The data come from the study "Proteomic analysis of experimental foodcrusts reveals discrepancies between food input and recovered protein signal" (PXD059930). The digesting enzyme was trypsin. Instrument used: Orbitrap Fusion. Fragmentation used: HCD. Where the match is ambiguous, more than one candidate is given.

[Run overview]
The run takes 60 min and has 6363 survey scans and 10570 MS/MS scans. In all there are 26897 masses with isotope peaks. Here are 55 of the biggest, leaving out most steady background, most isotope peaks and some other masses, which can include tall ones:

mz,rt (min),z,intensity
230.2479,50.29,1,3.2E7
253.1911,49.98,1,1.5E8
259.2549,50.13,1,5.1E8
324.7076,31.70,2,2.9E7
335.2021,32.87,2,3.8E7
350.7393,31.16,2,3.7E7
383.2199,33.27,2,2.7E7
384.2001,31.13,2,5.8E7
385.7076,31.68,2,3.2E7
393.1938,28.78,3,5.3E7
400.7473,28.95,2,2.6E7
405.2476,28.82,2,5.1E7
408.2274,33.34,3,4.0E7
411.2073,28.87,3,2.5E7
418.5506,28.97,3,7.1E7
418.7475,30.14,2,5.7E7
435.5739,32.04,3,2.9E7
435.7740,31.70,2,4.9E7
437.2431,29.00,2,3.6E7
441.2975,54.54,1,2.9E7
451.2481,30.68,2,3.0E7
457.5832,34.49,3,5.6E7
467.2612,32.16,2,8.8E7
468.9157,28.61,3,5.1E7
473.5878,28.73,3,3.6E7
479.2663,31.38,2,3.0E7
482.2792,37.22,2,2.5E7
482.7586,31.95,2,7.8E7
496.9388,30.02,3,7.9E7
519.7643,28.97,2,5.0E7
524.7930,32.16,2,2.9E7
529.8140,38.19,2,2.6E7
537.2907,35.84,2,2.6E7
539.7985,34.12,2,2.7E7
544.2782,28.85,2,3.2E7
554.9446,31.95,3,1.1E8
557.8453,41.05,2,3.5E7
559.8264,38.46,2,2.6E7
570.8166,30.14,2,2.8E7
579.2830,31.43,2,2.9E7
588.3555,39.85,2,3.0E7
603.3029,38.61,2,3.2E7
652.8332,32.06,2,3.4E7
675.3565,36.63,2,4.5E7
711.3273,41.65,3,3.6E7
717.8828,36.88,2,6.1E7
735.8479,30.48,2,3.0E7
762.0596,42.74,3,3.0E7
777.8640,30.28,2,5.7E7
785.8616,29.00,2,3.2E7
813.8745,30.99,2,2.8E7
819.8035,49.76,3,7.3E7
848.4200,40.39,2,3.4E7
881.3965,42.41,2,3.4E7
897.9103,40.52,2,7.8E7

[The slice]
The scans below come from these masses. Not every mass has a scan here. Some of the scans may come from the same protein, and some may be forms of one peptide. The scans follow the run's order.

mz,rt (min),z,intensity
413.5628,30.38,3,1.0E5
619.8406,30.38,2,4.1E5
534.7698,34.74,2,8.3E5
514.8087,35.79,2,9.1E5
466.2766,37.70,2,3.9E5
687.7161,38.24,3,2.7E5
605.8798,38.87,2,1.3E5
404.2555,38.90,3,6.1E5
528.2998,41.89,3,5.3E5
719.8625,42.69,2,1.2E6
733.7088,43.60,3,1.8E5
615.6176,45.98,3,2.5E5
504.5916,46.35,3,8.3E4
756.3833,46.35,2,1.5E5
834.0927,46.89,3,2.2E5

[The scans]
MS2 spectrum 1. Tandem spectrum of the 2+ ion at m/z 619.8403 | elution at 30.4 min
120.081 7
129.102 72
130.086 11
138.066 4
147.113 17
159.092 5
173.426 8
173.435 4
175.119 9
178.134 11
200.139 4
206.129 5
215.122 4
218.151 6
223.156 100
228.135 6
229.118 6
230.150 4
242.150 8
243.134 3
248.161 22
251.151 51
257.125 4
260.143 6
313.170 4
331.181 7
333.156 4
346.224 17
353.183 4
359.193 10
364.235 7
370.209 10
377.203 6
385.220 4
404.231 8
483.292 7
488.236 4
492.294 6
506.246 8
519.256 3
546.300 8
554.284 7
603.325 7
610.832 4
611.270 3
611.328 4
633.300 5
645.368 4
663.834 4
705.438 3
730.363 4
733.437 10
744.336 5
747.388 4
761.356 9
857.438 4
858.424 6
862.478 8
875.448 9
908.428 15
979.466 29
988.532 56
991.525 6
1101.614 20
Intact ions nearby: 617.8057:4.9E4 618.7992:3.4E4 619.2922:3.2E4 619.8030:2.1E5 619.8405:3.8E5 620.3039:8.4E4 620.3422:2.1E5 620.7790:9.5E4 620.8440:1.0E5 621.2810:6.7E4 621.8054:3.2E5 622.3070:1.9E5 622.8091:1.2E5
Shortlist: {"HILQQLEETK": 0.99}
Protein: 40S ribosomal protein S19 (BVRB_2g046380, A0A0J8BD51)
Assigned peaks: {"y1-H2O": 129.10, "y1-NH3": 130.09, "y1": 147.11, "a2": 223.16, "y2-H2O": 230.15, "int LQ": 242.15, "int LE": 243.13, "y2": 248.16, "b2": 251.15, "int QQ": 257.13, "b3-H2O": 346.22, "y3-H2O": 359.19, "b3": 364.24, "int LQQ": 370.21, "y3": 377.20, "int ILQQ": 483.29, "y4-H2O": 488.24, "b4": 492.29, "y4": 506.25, "b5-NH3": 603.33, "p-H2O++": 610.83, "p-NH3++": 611.33, "a6": 705.44, "y6-NH3": 730.36, "b6": 733.44, "y6": 747.39, "y7-H2O": 857.44, "y7-NH3": 858.42, "b7": 862.48, "y7": 875.45, "y8": 988.53, "b8": 991.53, "y9": 1101.61}

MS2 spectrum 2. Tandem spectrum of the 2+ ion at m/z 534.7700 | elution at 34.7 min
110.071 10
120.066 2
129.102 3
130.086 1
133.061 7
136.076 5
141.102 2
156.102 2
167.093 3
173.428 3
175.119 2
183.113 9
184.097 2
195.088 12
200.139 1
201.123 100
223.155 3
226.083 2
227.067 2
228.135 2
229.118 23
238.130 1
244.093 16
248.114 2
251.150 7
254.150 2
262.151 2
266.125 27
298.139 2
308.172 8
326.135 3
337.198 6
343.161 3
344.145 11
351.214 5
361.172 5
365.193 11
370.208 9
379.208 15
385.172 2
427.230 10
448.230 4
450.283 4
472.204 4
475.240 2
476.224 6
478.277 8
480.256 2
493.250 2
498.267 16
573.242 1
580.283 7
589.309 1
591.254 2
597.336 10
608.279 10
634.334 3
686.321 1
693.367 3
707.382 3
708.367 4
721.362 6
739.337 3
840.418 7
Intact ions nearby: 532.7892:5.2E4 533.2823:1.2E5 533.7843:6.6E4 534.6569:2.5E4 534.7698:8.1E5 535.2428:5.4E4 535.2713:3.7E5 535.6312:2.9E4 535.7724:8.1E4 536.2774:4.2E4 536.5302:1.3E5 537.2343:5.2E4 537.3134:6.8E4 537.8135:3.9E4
Shortlist: {"DLDQVAGHIT": 0.99}
Protein: 40S ribosomal protein S19 (BVRB_2g046380, A0A0J8BD51)
Assigned peaks: {"H immonium": 110.07, "y1": 120.07, "int GH-CO": 167.09, "int GH": 195.09, "int QV-CO": 200.14, "a2": 201.12, "int HI-CO": 223.16, "int QV": 228.14, "b2": 229.12, "int DQ": 244.09, "int HI": 251.15, "int AGH": 266.13, "int GHI": 308.17, "b3-H2O": 326.14, "int DQV": 343.16, "b3": 344.15, "int VAGH": 365.19, "y3": 370.21, "int AGHI": 379.21, "y4": 427.23, "b4": 472.20, "b9++": 475.24, "y5-H2O": 480.26, "y5": 498.27, "y6": 597.34, "y7-H2O": 707.38, "y7-NH3": 708.37, "y8": 840.42}

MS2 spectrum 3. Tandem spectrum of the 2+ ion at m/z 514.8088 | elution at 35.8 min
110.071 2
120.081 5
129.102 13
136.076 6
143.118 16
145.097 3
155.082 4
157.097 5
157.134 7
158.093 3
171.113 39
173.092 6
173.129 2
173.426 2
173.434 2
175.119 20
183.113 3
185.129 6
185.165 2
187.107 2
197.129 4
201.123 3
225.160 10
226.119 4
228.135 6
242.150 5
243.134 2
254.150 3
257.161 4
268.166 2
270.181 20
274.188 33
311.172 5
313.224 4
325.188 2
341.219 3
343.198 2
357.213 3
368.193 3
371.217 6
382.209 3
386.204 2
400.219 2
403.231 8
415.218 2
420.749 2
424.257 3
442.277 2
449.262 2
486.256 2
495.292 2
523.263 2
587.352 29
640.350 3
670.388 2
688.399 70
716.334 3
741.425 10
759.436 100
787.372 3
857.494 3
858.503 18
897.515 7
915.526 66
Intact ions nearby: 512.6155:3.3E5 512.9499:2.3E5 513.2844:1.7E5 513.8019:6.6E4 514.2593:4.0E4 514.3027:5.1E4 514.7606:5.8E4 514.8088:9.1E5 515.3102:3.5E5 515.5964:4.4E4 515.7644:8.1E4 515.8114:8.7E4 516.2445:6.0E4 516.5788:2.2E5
Shortlist: {"IGVATALEVR": 0.99}
Protein: Beta-glucosidase (BVRB_8g199860, A0A0J8B6B4)
Assigned peaks: {"int GV-CO": 129.10, "a2": 143.12, "int AT-CO": 145.10, "int AT-H2O": 155.08, "int GV": 157.10, "int AL-CO": 157.13, "y1-NH3": 158.09, "b2": 171.11, "int AT": 173.09, "y1": 175.12, "int AL": 185.13, "int GVA": 228.14, "int LE": 243.13, "y2-NH3": 257.16, "b3": 270.18, "y2": 274.19, "a4": 313.22, "b4": 341.22, "int VATA": 343.20, "int ATAL": 357.21, "y7-H2O++": 371.22, "y3-NH3": 386.20, "y3": 403.23, "int TALE": 415.22, "y8-H2O++": 420.75, "b5-H2O": 424.26, "y9-H2O++": 449.26, "b6-H2O": 495.29, "y5": 587.35, "y6-H2O": 670.39, "y6": 688.40, "y7-H2O": 741.43, "y7": 759.44, "y8": 858.50, "y9-H2O": 897.52, "y9": 915.53}

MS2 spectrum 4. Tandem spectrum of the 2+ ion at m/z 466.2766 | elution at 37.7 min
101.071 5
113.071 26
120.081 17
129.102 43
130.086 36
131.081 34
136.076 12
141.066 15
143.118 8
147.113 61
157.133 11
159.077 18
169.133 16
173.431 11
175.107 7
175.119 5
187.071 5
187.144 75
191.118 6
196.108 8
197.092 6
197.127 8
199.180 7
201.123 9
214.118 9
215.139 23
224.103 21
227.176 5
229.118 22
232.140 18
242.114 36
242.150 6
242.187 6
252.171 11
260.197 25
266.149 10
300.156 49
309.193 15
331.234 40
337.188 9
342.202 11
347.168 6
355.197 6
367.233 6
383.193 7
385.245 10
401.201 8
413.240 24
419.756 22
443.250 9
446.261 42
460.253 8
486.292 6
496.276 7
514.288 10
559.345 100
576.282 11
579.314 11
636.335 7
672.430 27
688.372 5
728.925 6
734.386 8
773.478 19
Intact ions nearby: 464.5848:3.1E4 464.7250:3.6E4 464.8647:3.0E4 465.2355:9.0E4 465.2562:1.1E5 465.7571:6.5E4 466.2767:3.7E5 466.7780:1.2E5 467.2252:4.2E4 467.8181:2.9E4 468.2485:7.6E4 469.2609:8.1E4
Shortlist: {"GTTILDAIK": 0.50, "GTTLLDAIK": 0.50}
Mass alone cannot separate the I and L versions.
Protein: Beta-glucosidase (BVRB_8g199860, A0A0J8B6B4)
Assigned peaks under the best match: {"y1-H2O": 129.10, "y1-NH3": 130.09, "a2": 131.08, "b2-H2O": 141.07, "y1": 147.11, "b2": 159.08, "int DA": 187.07, "int TI-CO": 187.14, "int TI-H2O": 197.13, "int IL-CO": 199.18, "int LD-CO": 201.12, "int TI": 215.14, "int IL": 227.18, "int LD": 229.12, "b3-H2O": 242.11, "y2-H2O": 242.19, "y2": 260.20, "int LDA": 300.16, "y3": 331.23, "int ILD": 342.20, "b4-H2O": 355.20, "int ILDA": 413.24, "int TILD": 443.25, "y4": 446.26, "b5": 486.29, "y5": 559.35, "y6": 672.43, "y7": 773.48}

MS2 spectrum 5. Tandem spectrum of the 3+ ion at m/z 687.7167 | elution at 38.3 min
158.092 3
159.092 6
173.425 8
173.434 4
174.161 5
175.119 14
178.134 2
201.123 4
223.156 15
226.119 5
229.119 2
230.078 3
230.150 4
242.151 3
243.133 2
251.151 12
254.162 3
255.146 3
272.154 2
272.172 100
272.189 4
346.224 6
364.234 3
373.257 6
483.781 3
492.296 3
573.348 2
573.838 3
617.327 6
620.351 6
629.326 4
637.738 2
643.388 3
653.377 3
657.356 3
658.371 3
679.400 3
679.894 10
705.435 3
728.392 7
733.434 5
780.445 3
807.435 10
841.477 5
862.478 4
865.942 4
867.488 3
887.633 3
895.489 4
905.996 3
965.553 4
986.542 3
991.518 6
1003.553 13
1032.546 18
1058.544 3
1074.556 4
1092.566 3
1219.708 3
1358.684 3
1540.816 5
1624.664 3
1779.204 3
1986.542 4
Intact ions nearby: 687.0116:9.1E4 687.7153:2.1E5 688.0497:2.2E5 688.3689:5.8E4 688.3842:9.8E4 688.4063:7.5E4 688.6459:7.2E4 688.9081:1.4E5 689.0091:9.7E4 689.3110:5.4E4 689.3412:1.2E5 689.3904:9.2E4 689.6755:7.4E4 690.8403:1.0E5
Against scan 1, the neutral mass is about 822.46 Da heavier. Recurring here: that scan's b2, b3, b4, b6, b7 and b8.
Shortlist: {"HILQQLEETKIVEIDPR": 0.99}
Protein: 40S ribosomal protein S19 (BVRB_2g046380, A0A0J8BD51)
Assigned peaks: {"y1-NH3": 158.09, "y1": 175.12, "int VE-CO": 201.12, "a2": 223.16, "int VE": 229.12, "int TK": 230.15, "int LQ": 242.15, "int LE": 243.13, "b2": 251.15, "y2-H2O": 254.16, "y2-NH3": 255.15, "y2": 272.17, "b3-H2O": 346.22, "b3": 364.23, "b4": 492.30, "b5": 620.35, "y5": 629.33, "b11-H2O++": 658.37, "a6": 705.44, "y6": 728.39, "b6": 733.43, "y7": 841.48, "b7": 862.48, "b15++": 895.49, "y15++": 906.00, "b8": 991.52, "b9-H2O": 1074.56, "b9": 1092.57}

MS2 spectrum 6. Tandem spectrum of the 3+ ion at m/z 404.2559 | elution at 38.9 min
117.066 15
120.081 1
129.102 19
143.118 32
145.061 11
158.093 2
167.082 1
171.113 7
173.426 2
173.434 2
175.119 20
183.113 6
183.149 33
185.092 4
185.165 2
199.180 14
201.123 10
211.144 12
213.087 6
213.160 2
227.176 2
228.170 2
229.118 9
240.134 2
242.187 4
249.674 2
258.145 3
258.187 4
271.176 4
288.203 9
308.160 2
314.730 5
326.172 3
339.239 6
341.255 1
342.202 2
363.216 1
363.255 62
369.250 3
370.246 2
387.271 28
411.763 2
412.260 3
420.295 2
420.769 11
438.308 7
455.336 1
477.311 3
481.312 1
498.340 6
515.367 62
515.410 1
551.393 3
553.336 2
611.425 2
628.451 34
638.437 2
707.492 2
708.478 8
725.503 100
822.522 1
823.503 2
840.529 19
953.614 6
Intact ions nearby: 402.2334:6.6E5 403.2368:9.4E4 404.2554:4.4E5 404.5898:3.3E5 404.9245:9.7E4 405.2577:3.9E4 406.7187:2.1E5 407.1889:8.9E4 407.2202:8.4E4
Shortlist: {"SGIIDPLKVIR": 0.99}
Protein: Chaperonin CPN60-2, mitochondrial (BVRB_002330, A0A0J8B7Z9)
Assigned peaks: {"a2": 117.07, "int GI-CO": 143.12, "b2": 145.06, "y1-NH3": 158.09, "int GI": 171.11, "y1": 175.12, "int PL-CO": 183.15, "int DP-CO": 185.09, "int VI-CO": 185.17, "int II-CO": 199.18, "int ID-CO": 201.12, "int PL": 211.14, "int DP": 213.09, "int VI": 213.16, "int II": 227.18, "int KV": 228.17, "int ID": 229.12, "b3-H2O": 240.13, "int LK": 242.19, "y4-NH3++": 249.67, "b3": 258.15, "y4++": 258.19, "y2-NH3": 271.18, "y2": 288.20, "y5++": 314.73, "int IDP": 326.17, "int PLK": 339.24, "int LKV": 341.26, "int IID": 342.20, "y6++": 363.26, "y3-NH3": 370.25, "y3": 387.27, "y7-H2O++": 411.76, "y7-NH3++": 412.26, "y7++": 420.77, "int PLKV": 438.31, "y8++": 477.31, "y4-NH3": 498.34, "y4": 515.37, "int PLKVI": 551.39, "y5-NH3": 611.43, "y5": 628.45, "y6-NH3": 708.48, "y6": 725.50, "y7-H2O": 822.52, "y7-NH3": 823.50, "y7": 840.53, "y8": 953.61}

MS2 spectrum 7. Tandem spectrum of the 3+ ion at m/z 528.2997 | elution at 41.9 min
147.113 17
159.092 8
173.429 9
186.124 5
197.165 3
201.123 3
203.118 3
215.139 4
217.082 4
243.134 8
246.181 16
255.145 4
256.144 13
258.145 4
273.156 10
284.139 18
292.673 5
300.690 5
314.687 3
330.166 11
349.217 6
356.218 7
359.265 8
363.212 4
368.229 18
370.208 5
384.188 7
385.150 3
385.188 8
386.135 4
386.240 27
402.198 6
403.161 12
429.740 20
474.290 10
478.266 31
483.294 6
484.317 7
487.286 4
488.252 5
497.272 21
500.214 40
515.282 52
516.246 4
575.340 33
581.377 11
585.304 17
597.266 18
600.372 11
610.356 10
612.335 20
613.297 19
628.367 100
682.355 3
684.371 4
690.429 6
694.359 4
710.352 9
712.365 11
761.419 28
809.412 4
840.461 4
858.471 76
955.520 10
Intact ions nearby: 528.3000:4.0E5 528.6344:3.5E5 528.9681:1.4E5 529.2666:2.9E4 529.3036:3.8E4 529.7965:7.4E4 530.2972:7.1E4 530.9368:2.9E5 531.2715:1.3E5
Shortlist: {"SGKIELPPWTDIVK": 0.99}
Protein: 40S ribosomal protein S19 (BVRB_2g046380, A0A0J8BD51)
Assigned peaks: {"y1": 147.11, "W immonium": 159.09, "int GK": 186.12, "int IE-CO": 215.14, "int TD": 217.08, "int IE": 243.13, "y2": 246.18, "b3-H2O": 255.15, "int PW-CO": 256.14, "b5++": 258.15, "b3": 273.16, "int PW": 284.14, "b6++": 314.69, "int TDI": 330.17, "int IEL": 356.22, "y3": 359.27, "b7++": 363.21, "b4-H2O": 368.23, "int WTD-H2O": 385.15, "int PWT": 385.19, "b4": 386.24, "int WTD": 403.16, "y7++": 429.74, "y4": 474.29, "y8++": 478.27, "int KIEL": 484.32, "a5": 487.29, "b5-H2O": 497.27, "int PWTD": 500.21, "b5": 515.28, "int WTDI": 516.25, "y5": 575.34, "int PPWTD": 597.27, "a6": 600.37, "b6-H2O": 610.36, "int PWTDI": 613.30, "b6": 628.37, "int PPWTDI": 710.35, "int PWTDIV": 712.37, "y6": 761.42, "y7-H2O": 840.46, "y7": 858.47, "y8": 955.52}

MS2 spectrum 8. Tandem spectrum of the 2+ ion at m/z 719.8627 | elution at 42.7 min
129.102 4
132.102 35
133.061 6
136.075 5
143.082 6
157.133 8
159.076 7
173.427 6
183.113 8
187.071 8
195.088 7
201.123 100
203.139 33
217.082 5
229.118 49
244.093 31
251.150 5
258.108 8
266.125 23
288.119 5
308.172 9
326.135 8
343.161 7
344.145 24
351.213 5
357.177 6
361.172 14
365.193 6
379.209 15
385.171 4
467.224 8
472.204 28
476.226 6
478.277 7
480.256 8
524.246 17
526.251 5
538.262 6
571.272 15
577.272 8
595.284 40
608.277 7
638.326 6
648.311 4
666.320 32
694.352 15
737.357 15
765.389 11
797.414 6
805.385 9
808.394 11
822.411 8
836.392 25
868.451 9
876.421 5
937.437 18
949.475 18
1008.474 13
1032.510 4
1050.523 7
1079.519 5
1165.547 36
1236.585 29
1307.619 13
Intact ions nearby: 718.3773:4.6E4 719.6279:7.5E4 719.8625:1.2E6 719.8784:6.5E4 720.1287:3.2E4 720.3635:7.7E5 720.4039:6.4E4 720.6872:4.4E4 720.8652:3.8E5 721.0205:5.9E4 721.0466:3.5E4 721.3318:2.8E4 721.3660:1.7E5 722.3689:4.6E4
Relative to scan 2, this peptide measures about 370.19 Da heavier. Shared peaks include scan 2's b2, b3 and b4. Moved by the same mass: that scan's y4 to 797.41 (y8 here), y5 to 868.45 (y9 here).
Shortlist: {"DLDQVAGHITDAAL": 0.99}
Protein: 40S ribosomal protein S19 (BVRB_2g046380, A0A0J8BD51)
Assigned peaks: {"y1": 132.10, "int AA": 143.08, "int DA-CO": 159.08, "int DA": 187.07, "int GH": 195.09, "a2": 201.12, "y2": 203.14, "int TD": 217.08, "b2": 229.12, "int DQ": 244.09, "int HI": 251.15, "int DAA": 258.11, "int AGH": 266.13, "int TDA": 288.12, "int GHI": 308.17, "b3-H2O": 326.14, "int DQV": 343.16, "b3": 344.15, "int LDQ": 357.18, "int VAGH": 365.19, "int AGHI": 379.21, "int HITD": 467.22, "b4": 472.20, "b5": 571.27, "y8": 797.41, "a8": 808.39, "b8": 836.39, "y9": 868.45, "b9": 949.48, "b10-H2O": 1032.51, "b10": 1050.52, "b11": 1165.55, "b12": 1236.59, "b13": 1307.62}

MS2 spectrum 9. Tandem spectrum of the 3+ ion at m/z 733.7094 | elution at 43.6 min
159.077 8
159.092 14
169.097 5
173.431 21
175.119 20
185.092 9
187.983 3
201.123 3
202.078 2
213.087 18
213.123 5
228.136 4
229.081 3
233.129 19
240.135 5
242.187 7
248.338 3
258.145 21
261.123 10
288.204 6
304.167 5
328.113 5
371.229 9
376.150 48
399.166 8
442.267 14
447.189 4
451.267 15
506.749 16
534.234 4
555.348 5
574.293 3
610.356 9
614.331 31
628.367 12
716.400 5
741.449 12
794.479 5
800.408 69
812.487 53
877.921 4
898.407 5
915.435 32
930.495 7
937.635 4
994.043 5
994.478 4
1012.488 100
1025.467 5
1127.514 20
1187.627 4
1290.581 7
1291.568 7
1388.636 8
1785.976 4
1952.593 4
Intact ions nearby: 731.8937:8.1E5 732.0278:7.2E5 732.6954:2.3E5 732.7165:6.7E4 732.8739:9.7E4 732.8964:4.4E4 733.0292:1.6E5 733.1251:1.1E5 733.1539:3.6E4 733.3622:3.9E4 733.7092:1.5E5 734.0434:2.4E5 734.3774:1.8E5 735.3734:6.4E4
Shortlist: {"TGVLKELAPYDPDWYYIR": 0.99}
Protein: 40S ribosomal protein S19 (BVRB_2g046380, A0A0J8BD51)
Assigned peaks: {"b2": 159.08, "W immonium": 159.09, "int AP": 169.10, "y1": 175.12, "int DP-CO": 185.09, "int DP": 213.09, "int PY-CO": 233.13, "b3-H2O": 240.14, "int LK": 242.19, "b3": 258.15, "int PY": 261.12, "y2": 288.20, "int DPD": 328.11, "b4": 371.23, "int PYD": 376.15, "int PDW": 399.17, "int KELA": 442.27, "int APYD": 447.19, "y3": 451.27, "y7++": 506.75, "b6-H2O": 610.36, "y4": 614.33, "b6": 628.37, "b7": 741.45, "b8-H2O": 794.48, "y5": 800.41, "b8": 812.49, "y6-NH3": 898.41, "y6": 915.44, "y7-H2O": 994.48, "y7": 1012.49, "y8": 1127.51, "b11": 1187.63, "y9": 1290.58}

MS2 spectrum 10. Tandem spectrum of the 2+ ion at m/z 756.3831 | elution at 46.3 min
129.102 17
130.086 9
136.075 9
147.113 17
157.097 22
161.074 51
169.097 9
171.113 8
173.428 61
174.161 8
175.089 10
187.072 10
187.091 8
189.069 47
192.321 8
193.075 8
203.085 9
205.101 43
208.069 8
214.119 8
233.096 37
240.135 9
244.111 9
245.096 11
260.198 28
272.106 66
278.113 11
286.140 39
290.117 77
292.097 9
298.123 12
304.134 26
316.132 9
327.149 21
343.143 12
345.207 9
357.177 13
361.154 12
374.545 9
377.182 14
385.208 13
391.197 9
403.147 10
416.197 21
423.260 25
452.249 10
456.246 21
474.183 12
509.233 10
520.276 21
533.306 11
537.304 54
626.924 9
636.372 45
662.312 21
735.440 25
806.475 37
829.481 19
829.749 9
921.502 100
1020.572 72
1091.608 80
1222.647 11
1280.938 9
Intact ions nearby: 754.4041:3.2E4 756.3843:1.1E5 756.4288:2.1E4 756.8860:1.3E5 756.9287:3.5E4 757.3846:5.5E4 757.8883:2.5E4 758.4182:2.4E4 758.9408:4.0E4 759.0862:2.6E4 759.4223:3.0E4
Shortlist: {"GMTMAVDAVVNYLK": 0.99}
Protein: Chaperonin CPN60-2, mitochondrial (BVRB_002330, A0A0J8B7Z9)
Assigned peaks: {"y1-H2O": 129.10, "y1-NH3": 130.09, "Y immonium": 136.08, "y1": 147.11, "a2": 161.07, "int AV": 171.11, "int MA-CO": 175.09, "int DA": 187.07, "b2": 189.07, "int MA": 203.09, "int MT-CO": 205.10, "int VN": 214.12, "int MT": 233.10, "y2": 260.20, "b3-H2O": 272.11, "int NY": 278.11, "int AVD": 286.14, "b3": 290.12, "int TMA": 304.13, "int AVDA": 357.18, "int VNY": 377.18, "int VDAV": 385.21, "int NYL": 391.20, "b4-H2O": 403.15, "y3": 423.26, "y8-H2O++": 452.25, "b5-H2O": 474.18, "y4-NH3": 520.28, "y4": 537.30, "y5": 636.37, "y6": 735.44, "y7": 806.48, "y8": 921.50, "y9": 1020.57, "y10": 1091.61, "y11": 1222.65}

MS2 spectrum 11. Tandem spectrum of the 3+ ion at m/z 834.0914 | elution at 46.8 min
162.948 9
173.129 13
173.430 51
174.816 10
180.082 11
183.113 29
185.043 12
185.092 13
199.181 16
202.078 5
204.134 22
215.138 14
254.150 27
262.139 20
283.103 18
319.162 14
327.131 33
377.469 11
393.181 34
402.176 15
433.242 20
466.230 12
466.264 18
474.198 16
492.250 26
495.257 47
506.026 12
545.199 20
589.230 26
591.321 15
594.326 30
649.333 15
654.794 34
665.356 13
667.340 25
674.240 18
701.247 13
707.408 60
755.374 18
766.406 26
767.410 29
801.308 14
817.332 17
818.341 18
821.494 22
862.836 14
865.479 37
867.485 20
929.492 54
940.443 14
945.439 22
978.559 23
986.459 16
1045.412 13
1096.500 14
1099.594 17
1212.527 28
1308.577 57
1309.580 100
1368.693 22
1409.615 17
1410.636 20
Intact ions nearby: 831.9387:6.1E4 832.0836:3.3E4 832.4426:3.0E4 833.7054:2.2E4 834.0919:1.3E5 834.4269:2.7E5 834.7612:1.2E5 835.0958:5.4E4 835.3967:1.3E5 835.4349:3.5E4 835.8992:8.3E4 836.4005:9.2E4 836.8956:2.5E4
Shortlist: no peptide assigned

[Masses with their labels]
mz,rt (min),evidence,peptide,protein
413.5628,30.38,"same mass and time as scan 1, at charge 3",HILQQLEETK,40S ribosomal protein S19 (A0A0J8BD51)
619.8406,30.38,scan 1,HILQQLEETK,40S ribosomal protein S19 (A0A0J8BD51)
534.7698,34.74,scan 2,DLDQVAGHIT,40S ribosomal protein S19 (A0A0J8BD51)
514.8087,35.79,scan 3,IGVATALEVR,Beta-glucosidase (A0A0J8B6B4)
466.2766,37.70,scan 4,GTTILDAIK (I or L uncertain),Beta-glucosidase (A0A0J8B6B4)
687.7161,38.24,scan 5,HILQQLEETKIVEIDPR,40S ribosomal protein S19 (A0A0J8BD51)
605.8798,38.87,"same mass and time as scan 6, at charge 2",SGIIDPLKVIR,"Chaperonin CPN60-2, mitochondrial (A0A0J8B7Z9)"
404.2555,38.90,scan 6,SGIIDPLKVIR,"Chaperonin CPN60-2, mitochondrial (A0A0J8B7Z9)"
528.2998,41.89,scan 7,SGKIELPPWTDIVK,40S ribosomal protein S19 (A0A0J8BD51)
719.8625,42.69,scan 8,DLDQVAGHITDAAL,40S ribosomal protein S19 (A0A0J8BD51)
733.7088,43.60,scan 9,TGVLKELAPYDPDWYYIR,40S ribosomal protein S19 (A0A0J8BD51)
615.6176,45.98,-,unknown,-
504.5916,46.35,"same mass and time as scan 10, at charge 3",GMTMAVDAVVNYLK,"Chaperonin CPN60-2, mitochondrial (A0A0J8B7Z9)"
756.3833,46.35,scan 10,GMTMAVDAVVNYLK,"Chaperonin CPN60-2, mitochondrial (A0A0J8B7Z9)"
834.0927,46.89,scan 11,unknown,-

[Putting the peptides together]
- Scans 1, 2, 5, 7, 8 and 9: 6 peptides of 40S ribosomal protein S19 (BVRB_2g046380, A0A0J8BD51). These scans cover residues 28-59, 105-121 and 133-146 of its 146 residues.
- Scans 3 and 4: 2 peptides of Beta-glucosidase (BVRB_8g199860, A0A0J8B6B4). These scans cover residues 134-143 and 451-459 of its 615 residues.
- Scans 6 and 10: 2 peptides of Chaperonin CPN60-2, mitochondrial (BVRB_002330, A0A0J8B7Z9). These scans cover residues 147-160 and 520-530 of its 572 residues.